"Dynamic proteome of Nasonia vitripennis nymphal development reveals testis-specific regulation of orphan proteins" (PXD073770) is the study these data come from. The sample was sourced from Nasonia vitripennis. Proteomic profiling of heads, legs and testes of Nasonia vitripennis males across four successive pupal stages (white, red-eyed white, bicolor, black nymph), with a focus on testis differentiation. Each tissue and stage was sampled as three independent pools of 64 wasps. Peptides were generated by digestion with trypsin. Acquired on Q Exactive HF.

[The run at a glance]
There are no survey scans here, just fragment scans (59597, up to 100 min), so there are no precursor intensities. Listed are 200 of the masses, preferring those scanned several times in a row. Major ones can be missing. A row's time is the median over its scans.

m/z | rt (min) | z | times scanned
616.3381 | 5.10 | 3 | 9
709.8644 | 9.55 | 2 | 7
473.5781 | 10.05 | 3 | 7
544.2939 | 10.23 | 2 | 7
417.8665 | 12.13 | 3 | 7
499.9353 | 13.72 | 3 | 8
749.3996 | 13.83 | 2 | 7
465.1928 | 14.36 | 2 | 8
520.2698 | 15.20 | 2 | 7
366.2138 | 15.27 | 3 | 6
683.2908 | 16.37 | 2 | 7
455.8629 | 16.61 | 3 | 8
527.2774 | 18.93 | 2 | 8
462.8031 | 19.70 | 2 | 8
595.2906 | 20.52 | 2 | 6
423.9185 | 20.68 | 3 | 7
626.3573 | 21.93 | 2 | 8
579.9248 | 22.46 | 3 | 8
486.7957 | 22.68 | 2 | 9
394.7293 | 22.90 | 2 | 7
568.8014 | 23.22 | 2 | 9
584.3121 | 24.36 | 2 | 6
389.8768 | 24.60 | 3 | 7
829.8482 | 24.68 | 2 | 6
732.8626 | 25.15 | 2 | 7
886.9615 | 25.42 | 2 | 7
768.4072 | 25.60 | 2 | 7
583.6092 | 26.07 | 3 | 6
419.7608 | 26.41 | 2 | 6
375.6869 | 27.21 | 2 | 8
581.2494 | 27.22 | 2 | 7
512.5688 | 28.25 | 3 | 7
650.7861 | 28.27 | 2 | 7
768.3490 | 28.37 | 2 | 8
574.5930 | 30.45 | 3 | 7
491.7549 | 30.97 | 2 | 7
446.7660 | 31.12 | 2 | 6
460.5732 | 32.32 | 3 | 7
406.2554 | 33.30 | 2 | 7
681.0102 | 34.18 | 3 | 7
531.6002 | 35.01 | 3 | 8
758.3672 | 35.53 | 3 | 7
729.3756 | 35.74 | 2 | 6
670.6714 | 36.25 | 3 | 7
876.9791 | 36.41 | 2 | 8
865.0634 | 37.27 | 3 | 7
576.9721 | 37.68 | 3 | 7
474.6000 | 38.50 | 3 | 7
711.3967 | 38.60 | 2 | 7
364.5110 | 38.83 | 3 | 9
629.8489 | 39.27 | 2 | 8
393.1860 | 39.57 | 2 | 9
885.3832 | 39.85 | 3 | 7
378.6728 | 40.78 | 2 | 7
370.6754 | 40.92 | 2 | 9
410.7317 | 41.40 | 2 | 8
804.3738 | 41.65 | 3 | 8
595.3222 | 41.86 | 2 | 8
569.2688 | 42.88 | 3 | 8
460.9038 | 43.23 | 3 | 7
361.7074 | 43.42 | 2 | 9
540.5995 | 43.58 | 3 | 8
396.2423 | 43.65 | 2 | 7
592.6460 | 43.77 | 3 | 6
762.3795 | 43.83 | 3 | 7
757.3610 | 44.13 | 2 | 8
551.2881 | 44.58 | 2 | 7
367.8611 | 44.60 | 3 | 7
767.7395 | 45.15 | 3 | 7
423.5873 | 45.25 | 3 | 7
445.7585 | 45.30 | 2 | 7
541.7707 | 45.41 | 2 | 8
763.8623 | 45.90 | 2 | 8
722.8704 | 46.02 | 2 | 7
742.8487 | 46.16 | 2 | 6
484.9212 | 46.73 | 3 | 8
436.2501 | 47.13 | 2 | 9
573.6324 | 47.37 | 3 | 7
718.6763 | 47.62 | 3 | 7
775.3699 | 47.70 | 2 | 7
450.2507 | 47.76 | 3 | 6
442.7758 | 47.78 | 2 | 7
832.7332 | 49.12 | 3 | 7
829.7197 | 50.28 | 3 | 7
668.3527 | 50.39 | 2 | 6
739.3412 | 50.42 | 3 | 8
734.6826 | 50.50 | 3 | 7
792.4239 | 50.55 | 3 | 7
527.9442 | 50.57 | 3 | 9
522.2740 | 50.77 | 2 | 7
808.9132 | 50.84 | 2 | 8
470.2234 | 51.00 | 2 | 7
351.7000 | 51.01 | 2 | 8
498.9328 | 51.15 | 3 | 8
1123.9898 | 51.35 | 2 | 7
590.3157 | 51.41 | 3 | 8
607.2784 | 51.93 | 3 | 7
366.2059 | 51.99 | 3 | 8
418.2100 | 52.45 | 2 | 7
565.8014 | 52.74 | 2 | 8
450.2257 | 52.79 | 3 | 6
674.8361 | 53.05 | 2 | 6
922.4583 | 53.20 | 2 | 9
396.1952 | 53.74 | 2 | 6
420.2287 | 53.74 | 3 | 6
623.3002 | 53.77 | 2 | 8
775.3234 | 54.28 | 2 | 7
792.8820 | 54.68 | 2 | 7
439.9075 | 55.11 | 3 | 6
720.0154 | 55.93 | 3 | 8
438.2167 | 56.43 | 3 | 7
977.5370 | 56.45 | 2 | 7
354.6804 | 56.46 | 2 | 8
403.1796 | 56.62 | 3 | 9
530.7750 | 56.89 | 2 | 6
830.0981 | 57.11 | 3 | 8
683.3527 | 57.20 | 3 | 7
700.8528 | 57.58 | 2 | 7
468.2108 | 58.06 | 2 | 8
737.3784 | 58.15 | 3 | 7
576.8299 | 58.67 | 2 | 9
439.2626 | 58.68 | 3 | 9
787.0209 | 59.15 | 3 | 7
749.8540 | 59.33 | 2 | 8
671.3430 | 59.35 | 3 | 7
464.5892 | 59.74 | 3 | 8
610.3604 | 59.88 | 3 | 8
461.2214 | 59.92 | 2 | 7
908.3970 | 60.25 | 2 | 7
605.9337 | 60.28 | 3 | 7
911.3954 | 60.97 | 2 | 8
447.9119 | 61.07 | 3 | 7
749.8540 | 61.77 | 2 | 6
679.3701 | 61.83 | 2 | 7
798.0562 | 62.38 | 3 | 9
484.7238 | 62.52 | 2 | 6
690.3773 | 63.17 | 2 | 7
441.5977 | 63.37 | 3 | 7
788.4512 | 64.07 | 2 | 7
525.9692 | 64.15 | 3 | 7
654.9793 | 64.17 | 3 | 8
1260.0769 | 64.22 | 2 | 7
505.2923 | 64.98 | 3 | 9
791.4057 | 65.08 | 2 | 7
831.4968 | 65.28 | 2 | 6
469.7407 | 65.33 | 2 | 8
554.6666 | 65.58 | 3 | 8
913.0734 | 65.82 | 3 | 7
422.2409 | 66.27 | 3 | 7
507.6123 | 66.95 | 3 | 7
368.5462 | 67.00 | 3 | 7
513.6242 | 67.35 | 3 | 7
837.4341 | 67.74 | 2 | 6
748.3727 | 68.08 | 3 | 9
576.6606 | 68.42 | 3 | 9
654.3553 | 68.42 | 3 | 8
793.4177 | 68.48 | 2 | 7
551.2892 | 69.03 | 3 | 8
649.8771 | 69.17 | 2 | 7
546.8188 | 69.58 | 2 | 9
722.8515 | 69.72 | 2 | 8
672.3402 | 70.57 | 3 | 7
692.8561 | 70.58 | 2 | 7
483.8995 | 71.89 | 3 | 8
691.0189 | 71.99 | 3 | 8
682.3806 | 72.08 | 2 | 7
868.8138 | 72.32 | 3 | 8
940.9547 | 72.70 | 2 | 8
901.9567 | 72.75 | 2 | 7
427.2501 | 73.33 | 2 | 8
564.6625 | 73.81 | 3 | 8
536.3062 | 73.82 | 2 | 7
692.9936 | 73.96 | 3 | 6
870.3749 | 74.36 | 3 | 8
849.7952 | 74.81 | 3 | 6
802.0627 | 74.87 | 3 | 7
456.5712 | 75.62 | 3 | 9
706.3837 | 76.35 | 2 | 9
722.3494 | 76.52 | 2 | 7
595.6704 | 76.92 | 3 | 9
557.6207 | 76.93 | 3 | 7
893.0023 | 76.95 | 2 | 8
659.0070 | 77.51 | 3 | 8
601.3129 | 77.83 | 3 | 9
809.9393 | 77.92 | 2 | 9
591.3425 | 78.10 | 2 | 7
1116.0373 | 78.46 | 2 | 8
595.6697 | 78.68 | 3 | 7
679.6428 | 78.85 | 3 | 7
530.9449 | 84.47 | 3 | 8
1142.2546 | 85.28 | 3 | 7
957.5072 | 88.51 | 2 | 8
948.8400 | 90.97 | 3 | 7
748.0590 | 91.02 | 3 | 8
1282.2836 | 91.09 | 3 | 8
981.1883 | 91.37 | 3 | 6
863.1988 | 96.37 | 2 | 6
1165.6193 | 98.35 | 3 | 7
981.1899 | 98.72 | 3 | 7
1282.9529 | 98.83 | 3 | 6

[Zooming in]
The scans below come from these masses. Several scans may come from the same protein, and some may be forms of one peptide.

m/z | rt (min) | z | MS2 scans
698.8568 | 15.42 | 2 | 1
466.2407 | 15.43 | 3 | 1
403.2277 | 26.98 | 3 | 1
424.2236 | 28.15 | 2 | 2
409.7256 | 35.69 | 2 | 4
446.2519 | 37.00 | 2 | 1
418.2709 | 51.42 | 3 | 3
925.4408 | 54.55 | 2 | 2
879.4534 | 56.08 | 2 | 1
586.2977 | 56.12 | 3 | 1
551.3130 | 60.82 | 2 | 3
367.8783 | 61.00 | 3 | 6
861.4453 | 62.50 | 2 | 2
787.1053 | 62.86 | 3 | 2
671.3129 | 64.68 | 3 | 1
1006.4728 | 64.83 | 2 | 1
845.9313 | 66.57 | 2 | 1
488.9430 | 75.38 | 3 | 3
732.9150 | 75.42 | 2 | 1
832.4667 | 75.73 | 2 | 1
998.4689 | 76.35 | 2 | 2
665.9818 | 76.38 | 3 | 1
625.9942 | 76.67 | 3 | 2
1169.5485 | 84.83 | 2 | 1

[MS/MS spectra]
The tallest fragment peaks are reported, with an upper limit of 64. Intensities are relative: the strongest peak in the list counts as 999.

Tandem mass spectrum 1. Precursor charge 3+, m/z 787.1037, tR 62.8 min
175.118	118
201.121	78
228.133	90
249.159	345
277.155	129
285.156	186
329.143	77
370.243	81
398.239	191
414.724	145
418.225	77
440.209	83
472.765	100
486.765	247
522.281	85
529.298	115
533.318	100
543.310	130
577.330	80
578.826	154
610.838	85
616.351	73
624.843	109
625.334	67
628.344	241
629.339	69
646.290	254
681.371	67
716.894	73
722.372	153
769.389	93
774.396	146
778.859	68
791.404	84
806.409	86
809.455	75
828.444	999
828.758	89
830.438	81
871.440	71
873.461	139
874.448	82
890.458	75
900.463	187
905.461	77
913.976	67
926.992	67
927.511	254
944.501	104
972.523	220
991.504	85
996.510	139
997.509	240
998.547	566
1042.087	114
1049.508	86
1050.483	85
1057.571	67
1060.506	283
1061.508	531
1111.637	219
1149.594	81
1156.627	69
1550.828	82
Labelled peaks:
418.225,y4
828.444,y8
414.724,y8++
927.511,y9
998.547,y10
1111.637,y11
1550.828,y15
1042.087,y20++
277.155,b2
809.455,b7
1149.594,b10
624.843,b11++
681.371,b12++
716.894,b13++
201.121,y2-NH3
249.159,a2
398.239,internal NVIA
440.209,internal PENV
533.318,internal PGHKI
Ranking:
1. YLPGHKIPENVIAVPDVVEAAK (probable, 90%)

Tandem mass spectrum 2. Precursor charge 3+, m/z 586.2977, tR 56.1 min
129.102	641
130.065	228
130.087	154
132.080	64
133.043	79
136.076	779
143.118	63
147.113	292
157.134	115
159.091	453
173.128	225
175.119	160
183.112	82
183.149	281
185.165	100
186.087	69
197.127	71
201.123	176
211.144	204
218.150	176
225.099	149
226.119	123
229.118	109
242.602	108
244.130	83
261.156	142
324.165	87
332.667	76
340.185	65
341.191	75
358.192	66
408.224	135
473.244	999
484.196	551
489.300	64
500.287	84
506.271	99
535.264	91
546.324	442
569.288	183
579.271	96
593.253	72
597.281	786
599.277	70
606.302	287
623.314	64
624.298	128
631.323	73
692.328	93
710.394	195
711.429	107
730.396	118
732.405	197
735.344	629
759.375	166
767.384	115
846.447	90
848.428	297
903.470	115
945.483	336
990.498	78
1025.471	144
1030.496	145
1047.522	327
Labelled peaks:
147.113,y1
218.150,y2
489.300,y5
546.324,y6
732.405,y7
846.447,y8
903.470,y9
990.498,y10
1047.522,y11
225.099,b2
324.165,b3
484.196,b4
242.602,b4++
597.281,b5
767.384,b7
1025.471,b10
129.102,y1-H2O
130.087,y1-NH3
201.123,y2-NH3
358.192,y7-NH3++
1030.496,y11-NH3
579.271,b5-H2O
569.288,a5
133.043,Imm-C(cam)
159.091,Imm-W
Ranking:
1. HSVC(cam)IIGSGNWGSAIAK (secure, 99%)

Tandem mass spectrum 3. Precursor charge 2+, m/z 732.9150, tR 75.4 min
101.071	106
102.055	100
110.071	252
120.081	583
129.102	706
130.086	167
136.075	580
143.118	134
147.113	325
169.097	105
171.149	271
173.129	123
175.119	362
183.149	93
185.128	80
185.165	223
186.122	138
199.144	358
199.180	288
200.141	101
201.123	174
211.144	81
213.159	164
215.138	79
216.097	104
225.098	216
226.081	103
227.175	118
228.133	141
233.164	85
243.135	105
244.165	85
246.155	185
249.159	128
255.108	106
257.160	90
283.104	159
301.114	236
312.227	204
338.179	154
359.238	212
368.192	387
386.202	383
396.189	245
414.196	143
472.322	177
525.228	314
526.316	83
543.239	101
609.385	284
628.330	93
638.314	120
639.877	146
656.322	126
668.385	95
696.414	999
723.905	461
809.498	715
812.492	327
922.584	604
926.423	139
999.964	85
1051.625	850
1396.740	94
Labelled peaks:
175.119,y1
246.155,y2
359.238,y3
472.322,y4
609.385,y5
696.414,y6
809.498,y7
922.584,y8
1051.625,y9
526.316,y9++
639.877,y12++
668.385,y13++
301.114,b4
414.196,b5
543.239,b6
656.322,b7
226.081,b3-H2O
283.104,b4-H2O
396.189,b5-H2O
525.228,b6-H2O
638.314,b7-H2O
102.055,a1
216.097,a3
386.202,a5
628.330,a7
723.905,prec-H2O++
173.129,internal IS-CO
185.128,internal IA
199.180,internal LI-CO
201.123,internal IS
215.138,internal IE-CO
225.098,internal SH
227.175,internal LI
228.133,internal GGI
243.135,internal IE
338.179,internal ISH
110.071,Imm-H
Ranking:
1. EGGGIELISHIIAR (secure, 99%)

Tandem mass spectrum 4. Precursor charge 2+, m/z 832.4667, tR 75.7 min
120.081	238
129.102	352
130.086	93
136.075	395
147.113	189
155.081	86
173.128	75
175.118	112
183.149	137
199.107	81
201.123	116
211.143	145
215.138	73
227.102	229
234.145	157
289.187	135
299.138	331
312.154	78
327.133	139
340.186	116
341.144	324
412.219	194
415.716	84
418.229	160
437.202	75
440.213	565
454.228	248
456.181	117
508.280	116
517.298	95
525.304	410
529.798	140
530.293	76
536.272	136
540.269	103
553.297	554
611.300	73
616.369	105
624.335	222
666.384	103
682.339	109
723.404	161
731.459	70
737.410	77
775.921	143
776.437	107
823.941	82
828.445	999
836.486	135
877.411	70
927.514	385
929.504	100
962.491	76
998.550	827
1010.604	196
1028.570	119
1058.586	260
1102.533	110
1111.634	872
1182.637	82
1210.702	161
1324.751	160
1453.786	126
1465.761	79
Relative to scan 1, this peptide measures about 695.37 Da lighter. Shared peaks include that scan's y4, y8, y9, y10 and y11. Shifted by that mass: that scan's b10 to 454.228 (b4 here).
Labelled peaks:
147.113,y1
289.187,y3
418.229,y4
517.298,y5
616.369,y6
828.445,y8
927.514,y9
998.550,y10
1111.634,y11
1210.702,y12
1324.751,y13
1453.786,y14
775.921,y15++
211.143,b2
340.186,b3
454.228,b4
553.297,b5
666.384,b6
836.486,b8
129.102,y1-H2O
130.086,y1-NH3
201.123,y2-NH3
437.202,b4-NH3
536.272,b5-NH3
183.149,a2
525.304,a5
199.107,internal PE-CO
227.102,internal PE
312.154,internal VPD
341.144,internal PEN
440.213,internal PENV
540.269,internal PDVVE
611.300,internal PDVVEA
624.335,internal PENVIA
Ranking:
1. IPENVIAVPDVVEAAK (secure, 99%)

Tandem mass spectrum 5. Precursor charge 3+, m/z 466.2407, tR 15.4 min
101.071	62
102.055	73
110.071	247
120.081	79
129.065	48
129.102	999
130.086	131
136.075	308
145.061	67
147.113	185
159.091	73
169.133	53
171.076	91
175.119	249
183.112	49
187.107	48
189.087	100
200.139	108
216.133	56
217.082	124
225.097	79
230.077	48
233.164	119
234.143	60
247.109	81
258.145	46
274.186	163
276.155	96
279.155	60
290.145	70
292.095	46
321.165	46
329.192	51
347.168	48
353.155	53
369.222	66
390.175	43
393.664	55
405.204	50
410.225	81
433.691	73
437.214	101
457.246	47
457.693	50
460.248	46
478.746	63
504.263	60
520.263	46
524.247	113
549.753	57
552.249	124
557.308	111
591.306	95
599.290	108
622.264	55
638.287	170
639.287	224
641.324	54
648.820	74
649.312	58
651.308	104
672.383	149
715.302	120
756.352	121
Labelled peaks:
147.113,y1
276.155,y2
504.263,y4
641.324,y5
321.165,y5++
756.352,y6
549.753,y9++
599.290,y10++
200.139,b2
129.102,y1-H2O
130.086,y1-NH3
258.145,y2-H2O
183.112,b2-NH3
102.055,Imm-E
110.071,Imm-H
Ranking:
1. AKVDNIDHVEEK (secure, 99%)
Probably co-isolated: SGM(ox)NSFDR, 2+, precursor 465.19. Ions: b2 145.061, y1 175.119, y2 290.145, b3 292.095, y3 437.214, y4 524.247, y5 638.287

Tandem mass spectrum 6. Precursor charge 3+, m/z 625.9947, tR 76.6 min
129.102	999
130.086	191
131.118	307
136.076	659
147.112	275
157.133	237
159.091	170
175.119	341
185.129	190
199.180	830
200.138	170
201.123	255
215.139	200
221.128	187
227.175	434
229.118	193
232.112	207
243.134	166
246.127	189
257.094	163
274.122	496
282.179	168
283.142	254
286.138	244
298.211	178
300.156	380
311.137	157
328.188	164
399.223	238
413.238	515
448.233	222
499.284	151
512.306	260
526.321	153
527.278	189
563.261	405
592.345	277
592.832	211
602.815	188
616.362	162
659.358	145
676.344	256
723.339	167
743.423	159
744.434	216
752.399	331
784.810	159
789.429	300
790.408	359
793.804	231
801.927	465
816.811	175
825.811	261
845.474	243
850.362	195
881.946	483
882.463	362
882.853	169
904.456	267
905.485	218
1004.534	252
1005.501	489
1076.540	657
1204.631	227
Labelled peaks:
175.119,y1
448.233,y3
563.261,y4
676.344,y5
789.429,y6
904.456,y7
1005.501,y8
1076.540,y9
1204.631,y10
602.815,y10++
659.358,y11++
752.399,y13++
801.927,y14++
881.946,y15++
274.122,b2
246.127,a2
286.138,internal VGE
300.156,internal GEL
399.223,internal VGEL
Ranking:
1. IC(cam)VGELKATDLIDC(cam)IR (secure, 99%)

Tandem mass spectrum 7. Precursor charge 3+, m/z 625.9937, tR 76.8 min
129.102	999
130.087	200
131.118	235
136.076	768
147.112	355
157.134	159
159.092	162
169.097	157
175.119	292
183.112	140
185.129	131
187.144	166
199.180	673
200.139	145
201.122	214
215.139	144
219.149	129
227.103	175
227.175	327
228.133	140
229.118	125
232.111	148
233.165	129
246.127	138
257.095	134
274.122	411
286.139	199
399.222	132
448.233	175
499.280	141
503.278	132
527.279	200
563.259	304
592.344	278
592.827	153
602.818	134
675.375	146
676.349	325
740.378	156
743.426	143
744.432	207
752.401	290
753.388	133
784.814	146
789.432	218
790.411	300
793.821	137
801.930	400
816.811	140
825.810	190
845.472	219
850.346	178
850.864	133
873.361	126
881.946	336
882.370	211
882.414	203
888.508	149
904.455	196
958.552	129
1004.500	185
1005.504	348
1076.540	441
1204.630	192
Same precursor as scan 6 and at about the same time. Recurring here: scan 6's y7, y8, y9, y10, y10++, y13++, y14++ and y15++.
Labelled peaks:
175.119,y1
448.233,y3
563.259,y4
676.349,y5
789.432,y6
904.455,y7
1005.504,y8
1076.540,y9
1204.630,y10
602.818,y10++
752.401,y13++
801.930,y14++
881.946,y15++
274.122,b2
246.127,a2
286.139,internal VGE
399.222,internal VGEL
Ranking:
1. IC(cam)VGELKATDLIDC(cam)IR (secure, 99%)

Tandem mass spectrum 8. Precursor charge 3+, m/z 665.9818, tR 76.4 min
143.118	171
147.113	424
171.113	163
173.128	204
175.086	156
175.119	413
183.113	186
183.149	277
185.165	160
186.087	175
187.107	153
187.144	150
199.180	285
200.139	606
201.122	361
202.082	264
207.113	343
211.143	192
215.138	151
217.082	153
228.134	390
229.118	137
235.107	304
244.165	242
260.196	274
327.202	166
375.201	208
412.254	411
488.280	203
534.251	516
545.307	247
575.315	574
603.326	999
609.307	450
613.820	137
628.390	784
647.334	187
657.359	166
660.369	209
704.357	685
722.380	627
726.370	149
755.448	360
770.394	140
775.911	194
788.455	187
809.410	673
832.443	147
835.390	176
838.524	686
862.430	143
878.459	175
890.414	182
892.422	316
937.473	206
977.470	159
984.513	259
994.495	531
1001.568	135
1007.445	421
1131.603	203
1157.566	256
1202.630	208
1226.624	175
Labelled peaks:
147.113,y1
534.251,y5
647.334,y6
704.357,y7
835.390,y8
892.422,y9
1007.445,y10
228.134,b2
327.202,b3
890.414,b9
200.139,a2
186.087,internal GAG
Ranking:
1. NIVAC(cam)GAGFVDGMGLGDNTK (secure, 99%)
Probably co-isolated: KLVMGVPLYGQSFSLAER, 3+, precursor 665.70. Ions: y1 175.119, y3 375.201, y4 488.280, y5 575.315, y6 722.380, y7 809.410, b8 838.524, y8 937.473, y9 994.495

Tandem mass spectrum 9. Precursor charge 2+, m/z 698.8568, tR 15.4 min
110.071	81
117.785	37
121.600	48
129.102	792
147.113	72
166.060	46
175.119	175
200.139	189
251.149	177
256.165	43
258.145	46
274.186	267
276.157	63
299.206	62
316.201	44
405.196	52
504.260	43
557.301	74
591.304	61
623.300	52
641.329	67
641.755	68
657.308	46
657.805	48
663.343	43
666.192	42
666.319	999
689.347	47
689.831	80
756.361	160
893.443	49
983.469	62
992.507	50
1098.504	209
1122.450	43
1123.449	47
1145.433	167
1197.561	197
The same neutral mass as scan 5, at another charge and at about the same time. Recurring here: scan 5's b2, y1, y2, y4, y5 and y6.
Labelled peaks:
147.113,y1
276.157,y2
405.196,y3
504.260,y4
641.329,y5
756.361,y6
983.469,y8
1098.504,y9
1197.561,y10
663.343,y11++
200.139,b2
299.206,b3
893.443,b8
992.507,b9
129.102,y1-H2O
258.145,y2-H2O
110.071,Imm-H
Ranking:
1. AKVDNIDHVEEK (secure, 99%)

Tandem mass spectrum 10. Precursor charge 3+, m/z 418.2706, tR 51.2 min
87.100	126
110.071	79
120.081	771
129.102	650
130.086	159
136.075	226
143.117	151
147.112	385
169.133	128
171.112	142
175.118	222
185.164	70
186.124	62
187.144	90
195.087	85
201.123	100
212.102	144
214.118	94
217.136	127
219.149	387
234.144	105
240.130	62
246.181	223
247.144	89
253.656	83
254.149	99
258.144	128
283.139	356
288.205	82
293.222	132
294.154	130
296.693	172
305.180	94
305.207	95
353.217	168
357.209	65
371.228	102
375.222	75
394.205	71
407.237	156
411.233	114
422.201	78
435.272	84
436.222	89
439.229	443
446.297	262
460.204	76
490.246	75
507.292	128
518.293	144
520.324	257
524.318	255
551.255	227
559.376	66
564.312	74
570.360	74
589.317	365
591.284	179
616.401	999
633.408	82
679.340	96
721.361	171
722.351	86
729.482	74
Labelled peaks:
147.112,y1
246.181,y2
446.297,y4
559.376,y5
616.401,y6
729.482,y7
570.360,y11++
524.318,b5
129.102,y1-H2O
130.086,y1-NH3
435.272,b4-H2O
507.292,b5-NH3
253.656,b5-H2O++
254.149,b5-NH3++
258.144,internal GLS
283.139,internal PNA
371.228,internal IGLS
411.233,internal KPNA
Ranking:
1. IKPNAIGLSLVK (secure, 99%)

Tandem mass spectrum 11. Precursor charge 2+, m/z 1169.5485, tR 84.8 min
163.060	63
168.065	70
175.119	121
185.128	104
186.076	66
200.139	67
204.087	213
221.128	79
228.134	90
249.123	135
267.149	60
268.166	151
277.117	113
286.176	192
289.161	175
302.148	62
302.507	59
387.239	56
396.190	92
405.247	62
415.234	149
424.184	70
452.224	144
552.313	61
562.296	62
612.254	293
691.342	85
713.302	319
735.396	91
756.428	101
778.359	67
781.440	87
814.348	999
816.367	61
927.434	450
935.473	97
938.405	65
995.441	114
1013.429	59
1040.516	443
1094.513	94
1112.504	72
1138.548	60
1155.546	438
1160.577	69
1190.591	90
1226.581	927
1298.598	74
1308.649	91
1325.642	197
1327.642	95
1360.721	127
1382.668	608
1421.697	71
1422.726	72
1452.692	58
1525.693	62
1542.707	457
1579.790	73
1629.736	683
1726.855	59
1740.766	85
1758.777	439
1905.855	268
Labelled peaks:
175.119,y1
289.161,y3
452.224,y4
612.254,y5
713.302,y6
814.348,y7
927.434,y8
1040.516,y9
1155.546,y10
1226.581,y11
1325.642,y12
1382.668,y13
1542.707,y14
1629.736,y15
1758.777,y16
1905.855,y17
185.128,b2
286.176,b3
1013.429,b9
1112.504,b10
1740.766,y16-H2O
268.166,b3-H2O
415.234,b4-H2O
562.296,b5-H2O
691.342,b6-H2O
938.405,b8-H2O
221.128,internal TF-CO
228.134,internal GVA
249.123,internal TF
277.117,internal FE
396.190,internal TFF
424.184,internal FFE
Ranking:
1. LATFFESC(cam)GVADLITTC(cam)YGGR (secure, 99%)

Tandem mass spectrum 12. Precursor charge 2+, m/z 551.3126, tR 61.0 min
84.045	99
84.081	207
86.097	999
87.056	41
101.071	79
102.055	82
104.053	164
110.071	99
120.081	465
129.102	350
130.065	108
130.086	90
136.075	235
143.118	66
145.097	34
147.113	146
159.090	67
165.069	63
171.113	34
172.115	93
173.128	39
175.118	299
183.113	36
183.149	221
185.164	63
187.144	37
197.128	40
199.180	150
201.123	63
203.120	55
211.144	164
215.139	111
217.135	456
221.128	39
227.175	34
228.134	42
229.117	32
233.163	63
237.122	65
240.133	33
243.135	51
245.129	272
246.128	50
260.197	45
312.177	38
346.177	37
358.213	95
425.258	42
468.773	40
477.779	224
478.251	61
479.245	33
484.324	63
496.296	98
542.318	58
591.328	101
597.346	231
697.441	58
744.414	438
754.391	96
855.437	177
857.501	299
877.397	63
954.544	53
Labelled peaks:
175.118,y1
312.177,y2
425.258,y3
496.296,y4
597.346,y5
744.414,y6
857.501,y7
954.544,y8
477.779,y8++
245.129,b2
358.213,b3
468.773,y8-H2O++
217.135,a2
183.149,internal PL-CO
211.144,internal PL
86.097,Imm-L/I
110.071,Imm-H
120.081,Imm-F
Ranking:
1. FPLFTAIHR (secure, 99%)

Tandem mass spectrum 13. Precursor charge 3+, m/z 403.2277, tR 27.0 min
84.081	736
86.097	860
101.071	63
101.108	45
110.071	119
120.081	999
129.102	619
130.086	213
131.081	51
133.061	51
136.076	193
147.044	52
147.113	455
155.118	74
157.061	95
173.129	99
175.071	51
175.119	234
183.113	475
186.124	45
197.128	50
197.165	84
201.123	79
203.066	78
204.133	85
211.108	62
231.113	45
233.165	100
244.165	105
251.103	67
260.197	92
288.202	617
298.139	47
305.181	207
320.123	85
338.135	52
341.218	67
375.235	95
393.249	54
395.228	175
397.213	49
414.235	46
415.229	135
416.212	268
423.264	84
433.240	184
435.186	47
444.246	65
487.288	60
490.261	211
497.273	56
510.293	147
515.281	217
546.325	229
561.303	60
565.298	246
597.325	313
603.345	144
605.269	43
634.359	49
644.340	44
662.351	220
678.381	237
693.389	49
Labelled peaks:
147.113,y1
204.133,y2
305.181,y3
433.240,y4
546.325,y5
693.389,y6
444.246,b4
515.281,b5
662.351,b6
129.102,y1-H2O
130.086,y1-NH3
186.124,y2-H2O
415.229,y4-H2O
416.212,y4-NH3
497.273,b5-H2O
644.340,b6-H2O
101.108,a1
487.288,a5
634.359,a6
435.186,internal SEAF
84.081,Imm-K-NH3
86.097,Imm-L/I
101.071,Imm-Q
120.081,Imm-F
Ranking:
1. KVSEAFIQTGK (secure, 99%)

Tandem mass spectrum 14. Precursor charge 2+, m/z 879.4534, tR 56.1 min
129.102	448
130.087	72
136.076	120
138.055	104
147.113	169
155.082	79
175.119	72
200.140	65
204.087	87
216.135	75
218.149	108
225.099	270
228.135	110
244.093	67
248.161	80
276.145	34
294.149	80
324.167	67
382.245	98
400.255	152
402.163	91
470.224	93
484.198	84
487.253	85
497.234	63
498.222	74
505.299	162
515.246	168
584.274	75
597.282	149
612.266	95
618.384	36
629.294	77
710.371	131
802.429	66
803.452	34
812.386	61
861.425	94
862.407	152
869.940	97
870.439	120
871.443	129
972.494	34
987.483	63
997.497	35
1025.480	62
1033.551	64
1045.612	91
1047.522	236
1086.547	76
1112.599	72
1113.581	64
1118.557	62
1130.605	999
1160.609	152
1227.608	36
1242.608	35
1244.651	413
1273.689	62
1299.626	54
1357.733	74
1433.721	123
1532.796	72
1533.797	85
Labelled peaks:
147.113,y1
218.149,y2
1047.522,y11
1160.609,y12
1273.689,y13
1433.721,y14
1532.796,y15
225.099,b2
324.167,b3
484.198,b4
597.282,b5
710.371,b6
1025.480,b10
129.102,y1-H2O
130.087,y1-NH3
200.140,y2-H2O
972.494,y10-H2O
869.940,prec-H2O++
870.439,prec-NH3++
1533.797,y15 isotope
Ranking:
1. HSVC(cam)IIGSGNWGSAIAK at M+1 (probable, 90%)

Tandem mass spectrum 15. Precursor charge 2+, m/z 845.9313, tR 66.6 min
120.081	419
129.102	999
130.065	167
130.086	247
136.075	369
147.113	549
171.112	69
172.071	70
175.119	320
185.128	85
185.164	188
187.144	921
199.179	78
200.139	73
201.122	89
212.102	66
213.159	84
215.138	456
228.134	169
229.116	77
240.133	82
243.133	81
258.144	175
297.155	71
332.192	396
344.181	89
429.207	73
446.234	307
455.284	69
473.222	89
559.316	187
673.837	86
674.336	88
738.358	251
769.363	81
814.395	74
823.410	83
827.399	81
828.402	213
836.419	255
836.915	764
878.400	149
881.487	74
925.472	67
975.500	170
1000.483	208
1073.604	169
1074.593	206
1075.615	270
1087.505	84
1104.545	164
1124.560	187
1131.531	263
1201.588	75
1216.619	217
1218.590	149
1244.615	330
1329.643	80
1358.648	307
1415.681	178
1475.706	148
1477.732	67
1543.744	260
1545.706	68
Labelled peaks:
147.113,y1
332.192,y3
446.234,y4
559.316,y5
975.500,y8
1104.545,y9
673.837,y11++
1475.706,y12
738.358,y12++
215.138,b2
344.181,b3
473.222,b4
1000.483,b8
1131.531,b9
1244.615,b10
1358.648,b11
1415.681,b12
1543.744,b13
129.102,y1-H2O
130.086,y1-NH3
258.144,y2-NH3
429.207,y4-NH3
1087.505,y9-NH3
1329.643,y11-NH3
187.144,a2
1216.619,a10
836.419,prec-H2O++
836.915,prec-NH3++
172.071,internal NG
200.139,internal LN-CO
228.134,internal LN
243.133,internal IE
674.336,y11++ isotope
Ranking:
1. TIEELEREMLNGQK at M+1 (secure, 99%)

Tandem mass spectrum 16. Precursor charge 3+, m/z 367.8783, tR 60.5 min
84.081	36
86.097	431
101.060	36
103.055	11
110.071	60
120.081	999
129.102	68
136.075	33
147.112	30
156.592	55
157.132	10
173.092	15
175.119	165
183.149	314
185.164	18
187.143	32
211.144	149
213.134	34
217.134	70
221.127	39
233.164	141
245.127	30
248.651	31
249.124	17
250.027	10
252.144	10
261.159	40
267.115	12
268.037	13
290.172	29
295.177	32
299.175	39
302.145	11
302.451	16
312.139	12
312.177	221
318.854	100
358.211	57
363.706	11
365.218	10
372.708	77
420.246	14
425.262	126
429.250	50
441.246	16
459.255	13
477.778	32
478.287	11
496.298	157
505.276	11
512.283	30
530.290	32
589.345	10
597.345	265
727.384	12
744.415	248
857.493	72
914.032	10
Same neutral mass as scan 12, at another charge. The peaks in common include that scan's y1, y2, y3, y4, y5, y6, y7 and y8++.
Labelled peaks:
175.119,y1
312.177,y2
156.592,y2++
425.262,y3
213.134,y3++
496.298,y4
248.651,y4++
597.345,y5
299.175,y5++
744.415,y6
372.708,y6++
857.493,y7
429.250,y7++
477.778,y8++
318.854,y8+++
245.127,b2
358.211,b3
505.276,b4
478.287,y4-H2O
290.172,y5-H2O++
727.384,y6-NH3
363.706,y6-H2O++
420.246,y7-H2O++
217.134,a2
173.092,internal TA
183.149,internal PL-CO
211.144,internal PL
221.127,internal FT-CO
233.164,internal LF-CO
249.124,internal FT
261.159,internal LF
459.255,internal PLFT
86.097,Imm-L/I
110.071,Imm-H
120.081,Imm-F
Ranking:
1. FPLFTAIHR (secure, 99%)

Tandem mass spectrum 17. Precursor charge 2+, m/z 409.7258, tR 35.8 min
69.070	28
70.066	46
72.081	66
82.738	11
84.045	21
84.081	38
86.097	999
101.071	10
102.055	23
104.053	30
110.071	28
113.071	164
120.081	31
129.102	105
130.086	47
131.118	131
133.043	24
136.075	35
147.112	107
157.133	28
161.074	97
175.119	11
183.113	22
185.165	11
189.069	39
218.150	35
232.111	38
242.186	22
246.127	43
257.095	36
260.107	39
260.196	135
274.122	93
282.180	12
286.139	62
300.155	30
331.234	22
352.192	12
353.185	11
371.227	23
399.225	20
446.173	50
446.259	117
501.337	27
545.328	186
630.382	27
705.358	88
Against scan 7, this peptide measures about 1057.52 Da lighter. Shared peaks include scan 7's b2. Shifted by that mass, divided by the ion's charge: scan 7's y10 to 147.112 (y1 here), y15++ to 353.185 (y6++ here).
Labelled peaks:
147.112,y1
260.196,y2
446.259,y4
545.328,y5
705.358,y6
353.185,y6++
274.122,b2
129.102,y1-H2O
130.086,y1-NH3
242.186,y2-H2O
371.227,y3-H2O
246.127,a2
232.111,internal C(cam)V-CO
260.107,internal C(cam)V
286.139,internal VGE
300.155,internal GEL
399.225,internal VGEL
446.173,internal C(cam)VGE
72.081,Imm-V
84.045,Imm-E-H2O
84.081,Imm-K-NH3
86.097,Imm-L/I
102.055,Imm-E
133.043,Imm-C(cam)
Ranking:
1. IC(cam)VGELK (secure, 99%)

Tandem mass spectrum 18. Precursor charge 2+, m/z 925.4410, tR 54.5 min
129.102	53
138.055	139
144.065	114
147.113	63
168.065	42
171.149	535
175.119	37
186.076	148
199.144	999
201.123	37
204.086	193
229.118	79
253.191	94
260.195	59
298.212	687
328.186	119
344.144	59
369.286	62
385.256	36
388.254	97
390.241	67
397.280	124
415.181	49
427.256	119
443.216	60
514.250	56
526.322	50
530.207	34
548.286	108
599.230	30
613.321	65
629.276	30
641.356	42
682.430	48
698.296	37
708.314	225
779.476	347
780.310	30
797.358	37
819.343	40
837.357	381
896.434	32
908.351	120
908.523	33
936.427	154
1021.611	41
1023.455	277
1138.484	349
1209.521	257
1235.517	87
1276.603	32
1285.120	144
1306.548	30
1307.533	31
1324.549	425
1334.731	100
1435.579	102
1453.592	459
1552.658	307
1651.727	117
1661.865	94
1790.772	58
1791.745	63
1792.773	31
Labelled peaks:
147.113,y1
260.195,y2
388.254,y4
548.286,y5
708.314,y6
837.357,y7
936.427,y8
1023.455,y9
1138.484,y10
1209.521,y11
1324.549,y12
1453.592,y13
1552.658,y14
1651.727,y15
199.144,b2
298.212,b3
397.280,b4
526.322,b5
129.102,y1-H2O
819.343,y7-H2O
1306.548,y12-H2O
1307.533,y12-NH3
1435.579,y13-H2O
896.434,b9-H2O
171.149,a2
369.286,a4
201.123,internal VE-CO
229.118,internal VE
328.186,internal VVE
344.144,internal VED
415.181,internal VEDA
427.256,internal VVVE
443.216,internal VVED
Ranking:
1. VVVVEDADSVEC(cam)C(cam)GALK (secure, 99%)

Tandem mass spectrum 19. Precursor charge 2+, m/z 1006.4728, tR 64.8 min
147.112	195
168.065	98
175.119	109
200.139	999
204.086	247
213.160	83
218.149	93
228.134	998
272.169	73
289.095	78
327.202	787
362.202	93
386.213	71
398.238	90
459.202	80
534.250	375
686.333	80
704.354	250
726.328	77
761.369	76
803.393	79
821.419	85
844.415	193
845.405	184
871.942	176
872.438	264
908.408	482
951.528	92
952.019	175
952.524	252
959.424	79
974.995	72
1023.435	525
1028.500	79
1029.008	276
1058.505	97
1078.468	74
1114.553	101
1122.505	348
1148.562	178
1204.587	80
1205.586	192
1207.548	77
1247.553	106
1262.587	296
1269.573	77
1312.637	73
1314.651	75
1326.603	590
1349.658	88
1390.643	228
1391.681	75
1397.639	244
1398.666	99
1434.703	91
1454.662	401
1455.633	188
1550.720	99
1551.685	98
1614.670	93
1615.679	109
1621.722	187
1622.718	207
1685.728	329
Against scan 8, the neutral mass is about 16.01 Da heavier. Shared peaks include scan 8's b2, b3, y1, y5 and y7. Shifted by that mass: scan 8's y10 to 1023.435.
Labelled peaks:
147.112,y1
362.202,y3
534.250,y5
704.354,y7
908.408,y9
1023.435,y10
1122.505,y11
1269.573,y12
1326.603,y13
1397.639,y14
1454.662,y15
1614.670,y16
1685.728,y17
228.134,b2
327.202,b3
398.238,b4
686.333,b7
844.415,y9-CH4SO
1058.505,y11-CH4SO
1621.722,y17-CH4SO
726.328,b8-NH3
200.139,a2
213.160,internal IV
289.095,internal AC(cam)G
1615.679,y16 isotope
1622.718,y17-CH4SO isotope
Ranking:
1. NIVAC(cam)GAGFVDGM(ox)GLGDNTK (probable, 90%)

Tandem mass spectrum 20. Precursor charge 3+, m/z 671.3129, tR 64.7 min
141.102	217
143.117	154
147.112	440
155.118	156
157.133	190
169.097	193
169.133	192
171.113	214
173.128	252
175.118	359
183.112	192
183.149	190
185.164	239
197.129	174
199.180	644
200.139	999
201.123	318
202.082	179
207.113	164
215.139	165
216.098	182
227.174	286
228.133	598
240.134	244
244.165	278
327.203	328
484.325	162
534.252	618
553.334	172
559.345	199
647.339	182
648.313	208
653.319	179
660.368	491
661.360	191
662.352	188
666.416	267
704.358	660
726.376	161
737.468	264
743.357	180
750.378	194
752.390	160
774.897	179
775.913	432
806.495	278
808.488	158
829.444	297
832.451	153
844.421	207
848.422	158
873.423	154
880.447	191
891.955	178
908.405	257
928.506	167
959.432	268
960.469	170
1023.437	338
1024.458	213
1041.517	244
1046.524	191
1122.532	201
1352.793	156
Same neutral mass as scan 19, at another charge and at about the same time. The peaks in common include scan 19's b2, b3, y1, y5, y7, y9 and y10.
Labelled peaks:
147.112,y1
534.252,y5
647.339,y6
704.358,y7
908.405,y9
1023.437,y10
228.133,b2
327.203,b3
743.357,b8
844.421,y9-CH4SO
200.139,a2
Ranking:
1. NIVAC(cam)GAGFVDGM(ox)GLGDNTK (probable, 90%)

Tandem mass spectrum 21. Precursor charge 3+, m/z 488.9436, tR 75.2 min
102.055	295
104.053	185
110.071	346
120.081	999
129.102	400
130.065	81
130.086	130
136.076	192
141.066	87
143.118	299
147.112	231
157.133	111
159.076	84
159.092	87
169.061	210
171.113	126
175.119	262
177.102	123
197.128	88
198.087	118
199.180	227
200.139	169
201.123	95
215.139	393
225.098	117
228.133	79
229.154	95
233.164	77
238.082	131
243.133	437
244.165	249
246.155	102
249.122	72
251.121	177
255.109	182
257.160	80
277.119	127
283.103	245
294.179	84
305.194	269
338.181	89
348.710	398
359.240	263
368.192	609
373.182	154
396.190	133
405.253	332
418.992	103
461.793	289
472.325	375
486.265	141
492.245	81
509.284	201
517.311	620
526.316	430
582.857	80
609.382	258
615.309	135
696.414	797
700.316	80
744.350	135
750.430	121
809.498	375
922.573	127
Same neutral mass as scan 3, at another charge and at about the same time. Recurring here: that scan's y2, y3, y4, y5, y6, y7, y8 and y9++.
Labelled peaks:
175.119,y1
246.155,y2
359.240,y3
472.325,y4
609.382,y5
305.194,y5++
696.414,y6
348.710,y6++
809.498,y7
405.253,y7++
922.573,y8
461.793,y8++
526.316,y9++
582.857,y10++
517.311,y9-H2O++
169.061,b2-H2O
283.103,b4-H2O
396.190,b5-H2O
102.055,a1
159.076,a2
143.118,internal GI-CO
171.113,internal GI
201.123,internal IS
215.139,internal IE-CO
225.098,internal SH
228.133,internal GGI
243.133,internal IE
338.181,internal ISH
110.071,Imm-H
Ranking:
1. EGGGIELISHIIAR (secure, 99%)

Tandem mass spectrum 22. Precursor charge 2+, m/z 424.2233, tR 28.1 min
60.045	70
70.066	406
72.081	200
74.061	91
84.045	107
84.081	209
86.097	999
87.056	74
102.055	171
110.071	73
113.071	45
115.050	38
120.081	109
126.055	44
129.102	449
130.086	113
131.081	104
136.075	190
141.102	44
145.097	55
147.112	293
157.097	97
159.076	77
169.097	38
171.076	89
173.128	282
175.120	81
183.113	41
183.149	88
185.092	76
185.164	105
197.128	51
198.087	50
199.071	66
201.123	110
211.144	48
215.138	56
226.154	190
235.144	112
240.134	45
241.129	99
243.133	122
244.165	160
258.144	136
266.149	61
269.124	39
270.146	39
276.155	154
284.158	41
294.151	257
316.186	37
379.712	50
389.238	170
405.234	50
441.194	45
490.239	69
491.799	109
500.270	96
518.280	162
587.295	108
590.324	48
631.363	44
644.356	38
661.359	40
Labelled peaks:
147.112,y1
276.155,y2
389.238,y3
518.280,y4
631.363,y5
316.186,y5++
129.102,y1-H2O
130.086,y1-NH3
258.144,y2-H2O
500.270,y4-H2O
199.071,b2-H2O
441.194,b4-H2O
102.055,a1
60.045,Imm-S
84.045,Imm-E-H2O
84.081,Imm-K-NH3
86.097,Imm-L/I
Ranking:
1. ESLEIEK (probable, 90%)

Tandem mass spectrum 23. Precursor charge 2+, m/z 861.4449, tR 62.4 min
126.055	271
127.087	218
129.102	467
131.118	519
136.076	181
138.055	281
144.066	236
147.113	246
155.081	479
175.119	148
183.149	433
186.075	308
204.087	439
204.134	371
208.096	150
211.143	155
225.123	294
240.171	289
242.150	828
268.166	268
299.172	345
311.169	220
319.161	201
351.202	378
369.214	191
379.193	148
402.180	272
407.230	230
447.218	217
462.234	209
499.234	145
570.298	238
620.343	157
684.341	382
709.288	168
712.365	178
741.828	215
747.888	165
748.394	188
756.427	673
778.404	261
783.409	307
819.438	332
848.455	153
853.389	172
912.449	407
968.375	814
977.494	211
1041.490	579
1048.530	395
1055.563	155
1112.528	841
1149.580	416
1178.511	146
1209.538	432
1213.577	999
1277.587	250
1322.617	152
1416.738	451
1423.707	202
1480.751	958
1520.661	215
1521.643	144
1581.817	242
Labelled peaks:
147.113,y1
407.230,y3
570.298,y4
684.341,y5
783.409,y6
912.449,y7
1041.490,y8
1112.528,y9
1213.577,y10
1423.707,y12
712.365,y12++
1480.751,y13
242.150,b2
299.172,b3
129.102,y1-H2O
620.343,y5-CH4SO
848.455,y7-CH4SO
977.494,y8-CH4SO
1048.530,y9-CH4SO
1149.580,y10-CH4SO
1416.738,y13-CH4SO
225.123,b2-NH3
379.193,b4-NH3
268.166,internal GPI
369.214,internal GPIT
136.076,Imm-Y
Ranking:
1. LQGPITAEEVNYM(ox)LK (secure, 99%)

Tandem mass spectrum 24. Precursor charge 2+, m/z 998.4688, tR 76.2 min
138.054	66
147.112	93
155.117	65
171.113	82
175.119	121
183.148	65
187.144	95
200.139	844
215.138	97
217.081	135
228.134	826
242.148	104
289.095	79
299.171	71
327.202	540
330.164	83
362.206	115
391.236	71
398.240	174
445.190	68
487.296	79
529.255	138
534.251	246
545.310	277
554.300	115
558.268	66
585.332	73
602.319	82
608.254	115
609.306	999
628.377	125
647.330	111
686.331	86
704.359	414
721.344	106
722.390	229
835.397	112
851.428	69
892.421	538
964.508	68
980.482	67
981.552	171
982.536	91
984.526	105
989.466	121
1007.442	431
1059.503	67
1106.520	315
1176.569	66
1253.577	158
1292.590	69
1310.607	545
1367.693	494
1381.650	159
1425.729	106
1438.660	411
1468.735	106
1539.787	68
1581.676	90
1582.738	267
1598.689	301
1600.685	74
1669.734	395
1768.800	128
The same neutral mass as scan 8, in a different charge state and at about the same time. Recurring here: scan 8's b3, y1, y5, y6, y7, y8, y9 and y10.
Labelled peaks:
147.112,y1
362.206,y3
534.251,y5
647.330,y6
704.359,y7
835.397,y8
892.421,y9
1007.442,y10
1106.520,y11
1253.577,y12
1310.607,y13
1381.650,y14
1438.660,y15
1598.689,y16
1669.734,y17
1768.800,y18
228.134,b2
327.202,b3
398.240,b4
558.268,b5
686.331,b7
1292.590,b13
1581.676,y16-NH3
200.139,a2
989.466,prec-H2O++
171.113,internal VA
289.095,internal AC(cam)G
Ranking:
1. NIVAC(cam)GAGFVDGMGLGDNTK (secure, 99%)

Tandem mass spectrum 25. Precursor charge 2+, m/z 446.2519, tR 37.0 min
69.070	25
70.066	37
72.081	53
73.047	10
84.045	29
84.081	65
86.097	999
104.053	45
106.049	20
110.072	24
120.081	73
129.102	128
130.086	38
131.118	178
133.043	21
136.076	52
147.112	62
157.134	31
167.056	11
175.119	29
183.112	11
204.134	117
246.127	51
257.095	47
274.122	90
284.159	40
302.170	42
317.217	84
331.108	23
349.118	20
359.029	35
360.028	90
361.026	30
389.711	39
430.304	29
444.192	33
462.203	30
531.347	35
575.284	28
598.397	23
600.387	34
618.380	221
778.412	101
Labelled peaks:
147.112,y1
204.134,y2
317.217,y3
430.304,y4
531.347,y5
618.380,y6
778.412,y7
389.711,y7++
274.122,b2
462.203,b4
575.284,b5
129.102,y1-H2O
130.086,y1-NH3
444.192,b4-H2O
246.127,a2
284.159,internal STL-H2O
302.170,internal STL
331.108,internal C(cam)ST-H2O
349.118,internal C(cam)ST
84.081,Imm-K-NH3
86.097,Imm-L/I
133.043,Imm-C(cam)
Ranking:
1. IC(cam)STLLGK (secure, 99%)

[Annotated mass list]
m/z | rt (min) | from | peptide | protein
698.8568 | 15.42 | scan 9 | AKVDNIDHVEEK | CYTH domain-containing protein (A0A7M7G1D1)
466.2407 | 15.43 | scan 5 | AKVDNIDHVEEK | CYTH domain-containing protein (A0A7M7G1D1)
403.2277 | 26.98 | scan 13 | KVSEAFIQTGK | Glycerol-3-phosphate dehydrogenase [NAD(+)] (A0A7M7H7T6)
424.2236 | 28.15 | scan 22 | ESLEIEK | Coatomer subunit beta' (A0A7M7PV02)
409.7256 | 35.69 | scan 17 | IC(cam)VGELK | Glycerol-3-phosphate dehydrogenase [NAD(+)] (A0A7M7H7T6)
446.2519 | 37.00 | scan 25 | IC(cam)STLLGK | Glycerol-3-phosphate dehydrogenase [NAD(+)] (A0A7M7H7T6)
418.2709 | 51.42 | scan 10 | IKPNAIGLSLVK | Glycerol-3-phosphate dehydrogenase [NAD(+)] (A0A7M7H7T6)
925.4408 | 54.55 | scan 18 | VVVVEDADSVEC(cam)C(cam)GALK | Glycerol-3-phosphate dehydrogenase [NAD(+)] (A0A7M7H7T6)
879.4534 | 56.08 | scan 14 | HSVC(cam)IIGSGNWGSAIAK at M+1 | Glycerol-3-phosphate dehydrogenase [NAD(+)] (A0A7M7H7T6)
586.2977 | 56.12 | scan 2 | HSVC(cam)IIGSGNWGSAIAK | Glycerol-3-phosphate dehydrogenase [NAD(+)] (A0A7M7H7T6)
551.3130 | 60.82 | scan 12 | FPLFTAIHR | Glycerol-3-phosphate dehydrogenase [NAD(+)] (A0A7M7H7T6)
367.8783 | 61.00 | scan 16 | FPLFTAIHR | Glycerol-3-phosphate dehydrogenase [NAD(+)] (A0A7M7H7T6)
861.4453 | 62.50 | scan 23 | LQGPITAEEVNYM(ox)LK | Glycerol-3-phosphate dehydrogenase [NAD(+)] (A0A7M7H7T6)
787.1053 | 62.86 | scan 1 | YLPGHKIPENVIAVPDVVEAAK | Glycerol-3-phosphate dehydrogenase [NAD(+)] (A0A7M7H7T6)
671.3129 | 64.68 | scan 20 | NIVAC(cam)GAGFVDGM(ox)GLGDNTK | Glycerol-3-phosphate dehydrogenase [NAD(+)] (A0A7M7H7T6)
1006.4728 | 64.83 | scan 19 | NIVAC(cam)GAGFVDGM(ox)GLGDNTK | Glycerol-3-phosphate dehydrogenase [NAD(+)] (A0A7M7H7T6)
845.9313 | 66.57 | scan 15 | TIEELEREMLNGQK at M+1 | Glycerol-3-phosphate dehydrogenase [NAD(+)] (A0A7M7H7T6)
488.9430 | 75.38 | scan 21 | EGGGIELISHIIAR | Glycerol-3-phosphate dehydrogenase [NAD(+)] (A0A7M7H7T6)
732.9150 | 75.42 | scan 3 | EGGGIELISHIIAR | Glycerol-3-phosphate dehydrogenase [NAD(+)] (A0A7M7H7T6)
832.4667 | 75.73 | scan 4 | IPENVIAVPDVVEAAK | Glycerol-3-phosphate dehydrogenase [NAD(+)] (A0A7M7H7T6)
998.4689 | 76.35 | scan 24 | NIVAC(cam)GAGFVDGMGLGDNTK | Glycerol-3-phosphate dehydrogenase [NAD(+)] (A0A7M7H7T6)
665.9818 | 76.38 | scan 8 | NIVAC(cam)GAGFVDGMGLGDNTK | Glycerol-3-phosphate dehydrogenase [NAD(+)] (A0A7M7H7T6)
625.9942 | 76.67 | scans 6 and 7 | IC(cam)VGELKATDLIDC(cam)IR | Glycerol-3-phosphate dehydrogenase [NAD(+)] (A0A7M7H7T6)
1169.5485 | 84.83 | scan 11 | LATFFESC(cam)GVADLITTC(cam)YGGR | Glycerol-3-phosphate dehydrogenase [NAD(+)] (A0A7M7H7T6)

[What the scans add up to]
- Scans 1, 2, 3, 4, 6, 7, 8, 10, 11, 12, 13, 14, 15, 16, 17, 18, 19, 20, 21, 23, 24 and 25: 15 peptides of Glycerol-3-phosphate dehydrogenase [NAD(+)] (A0A7M7H7T6). These scans cover residues 5-21, 64-85, 102-121, 127-140, 190-226, 250-270, 273-312 and 320-344 of its 689 residues.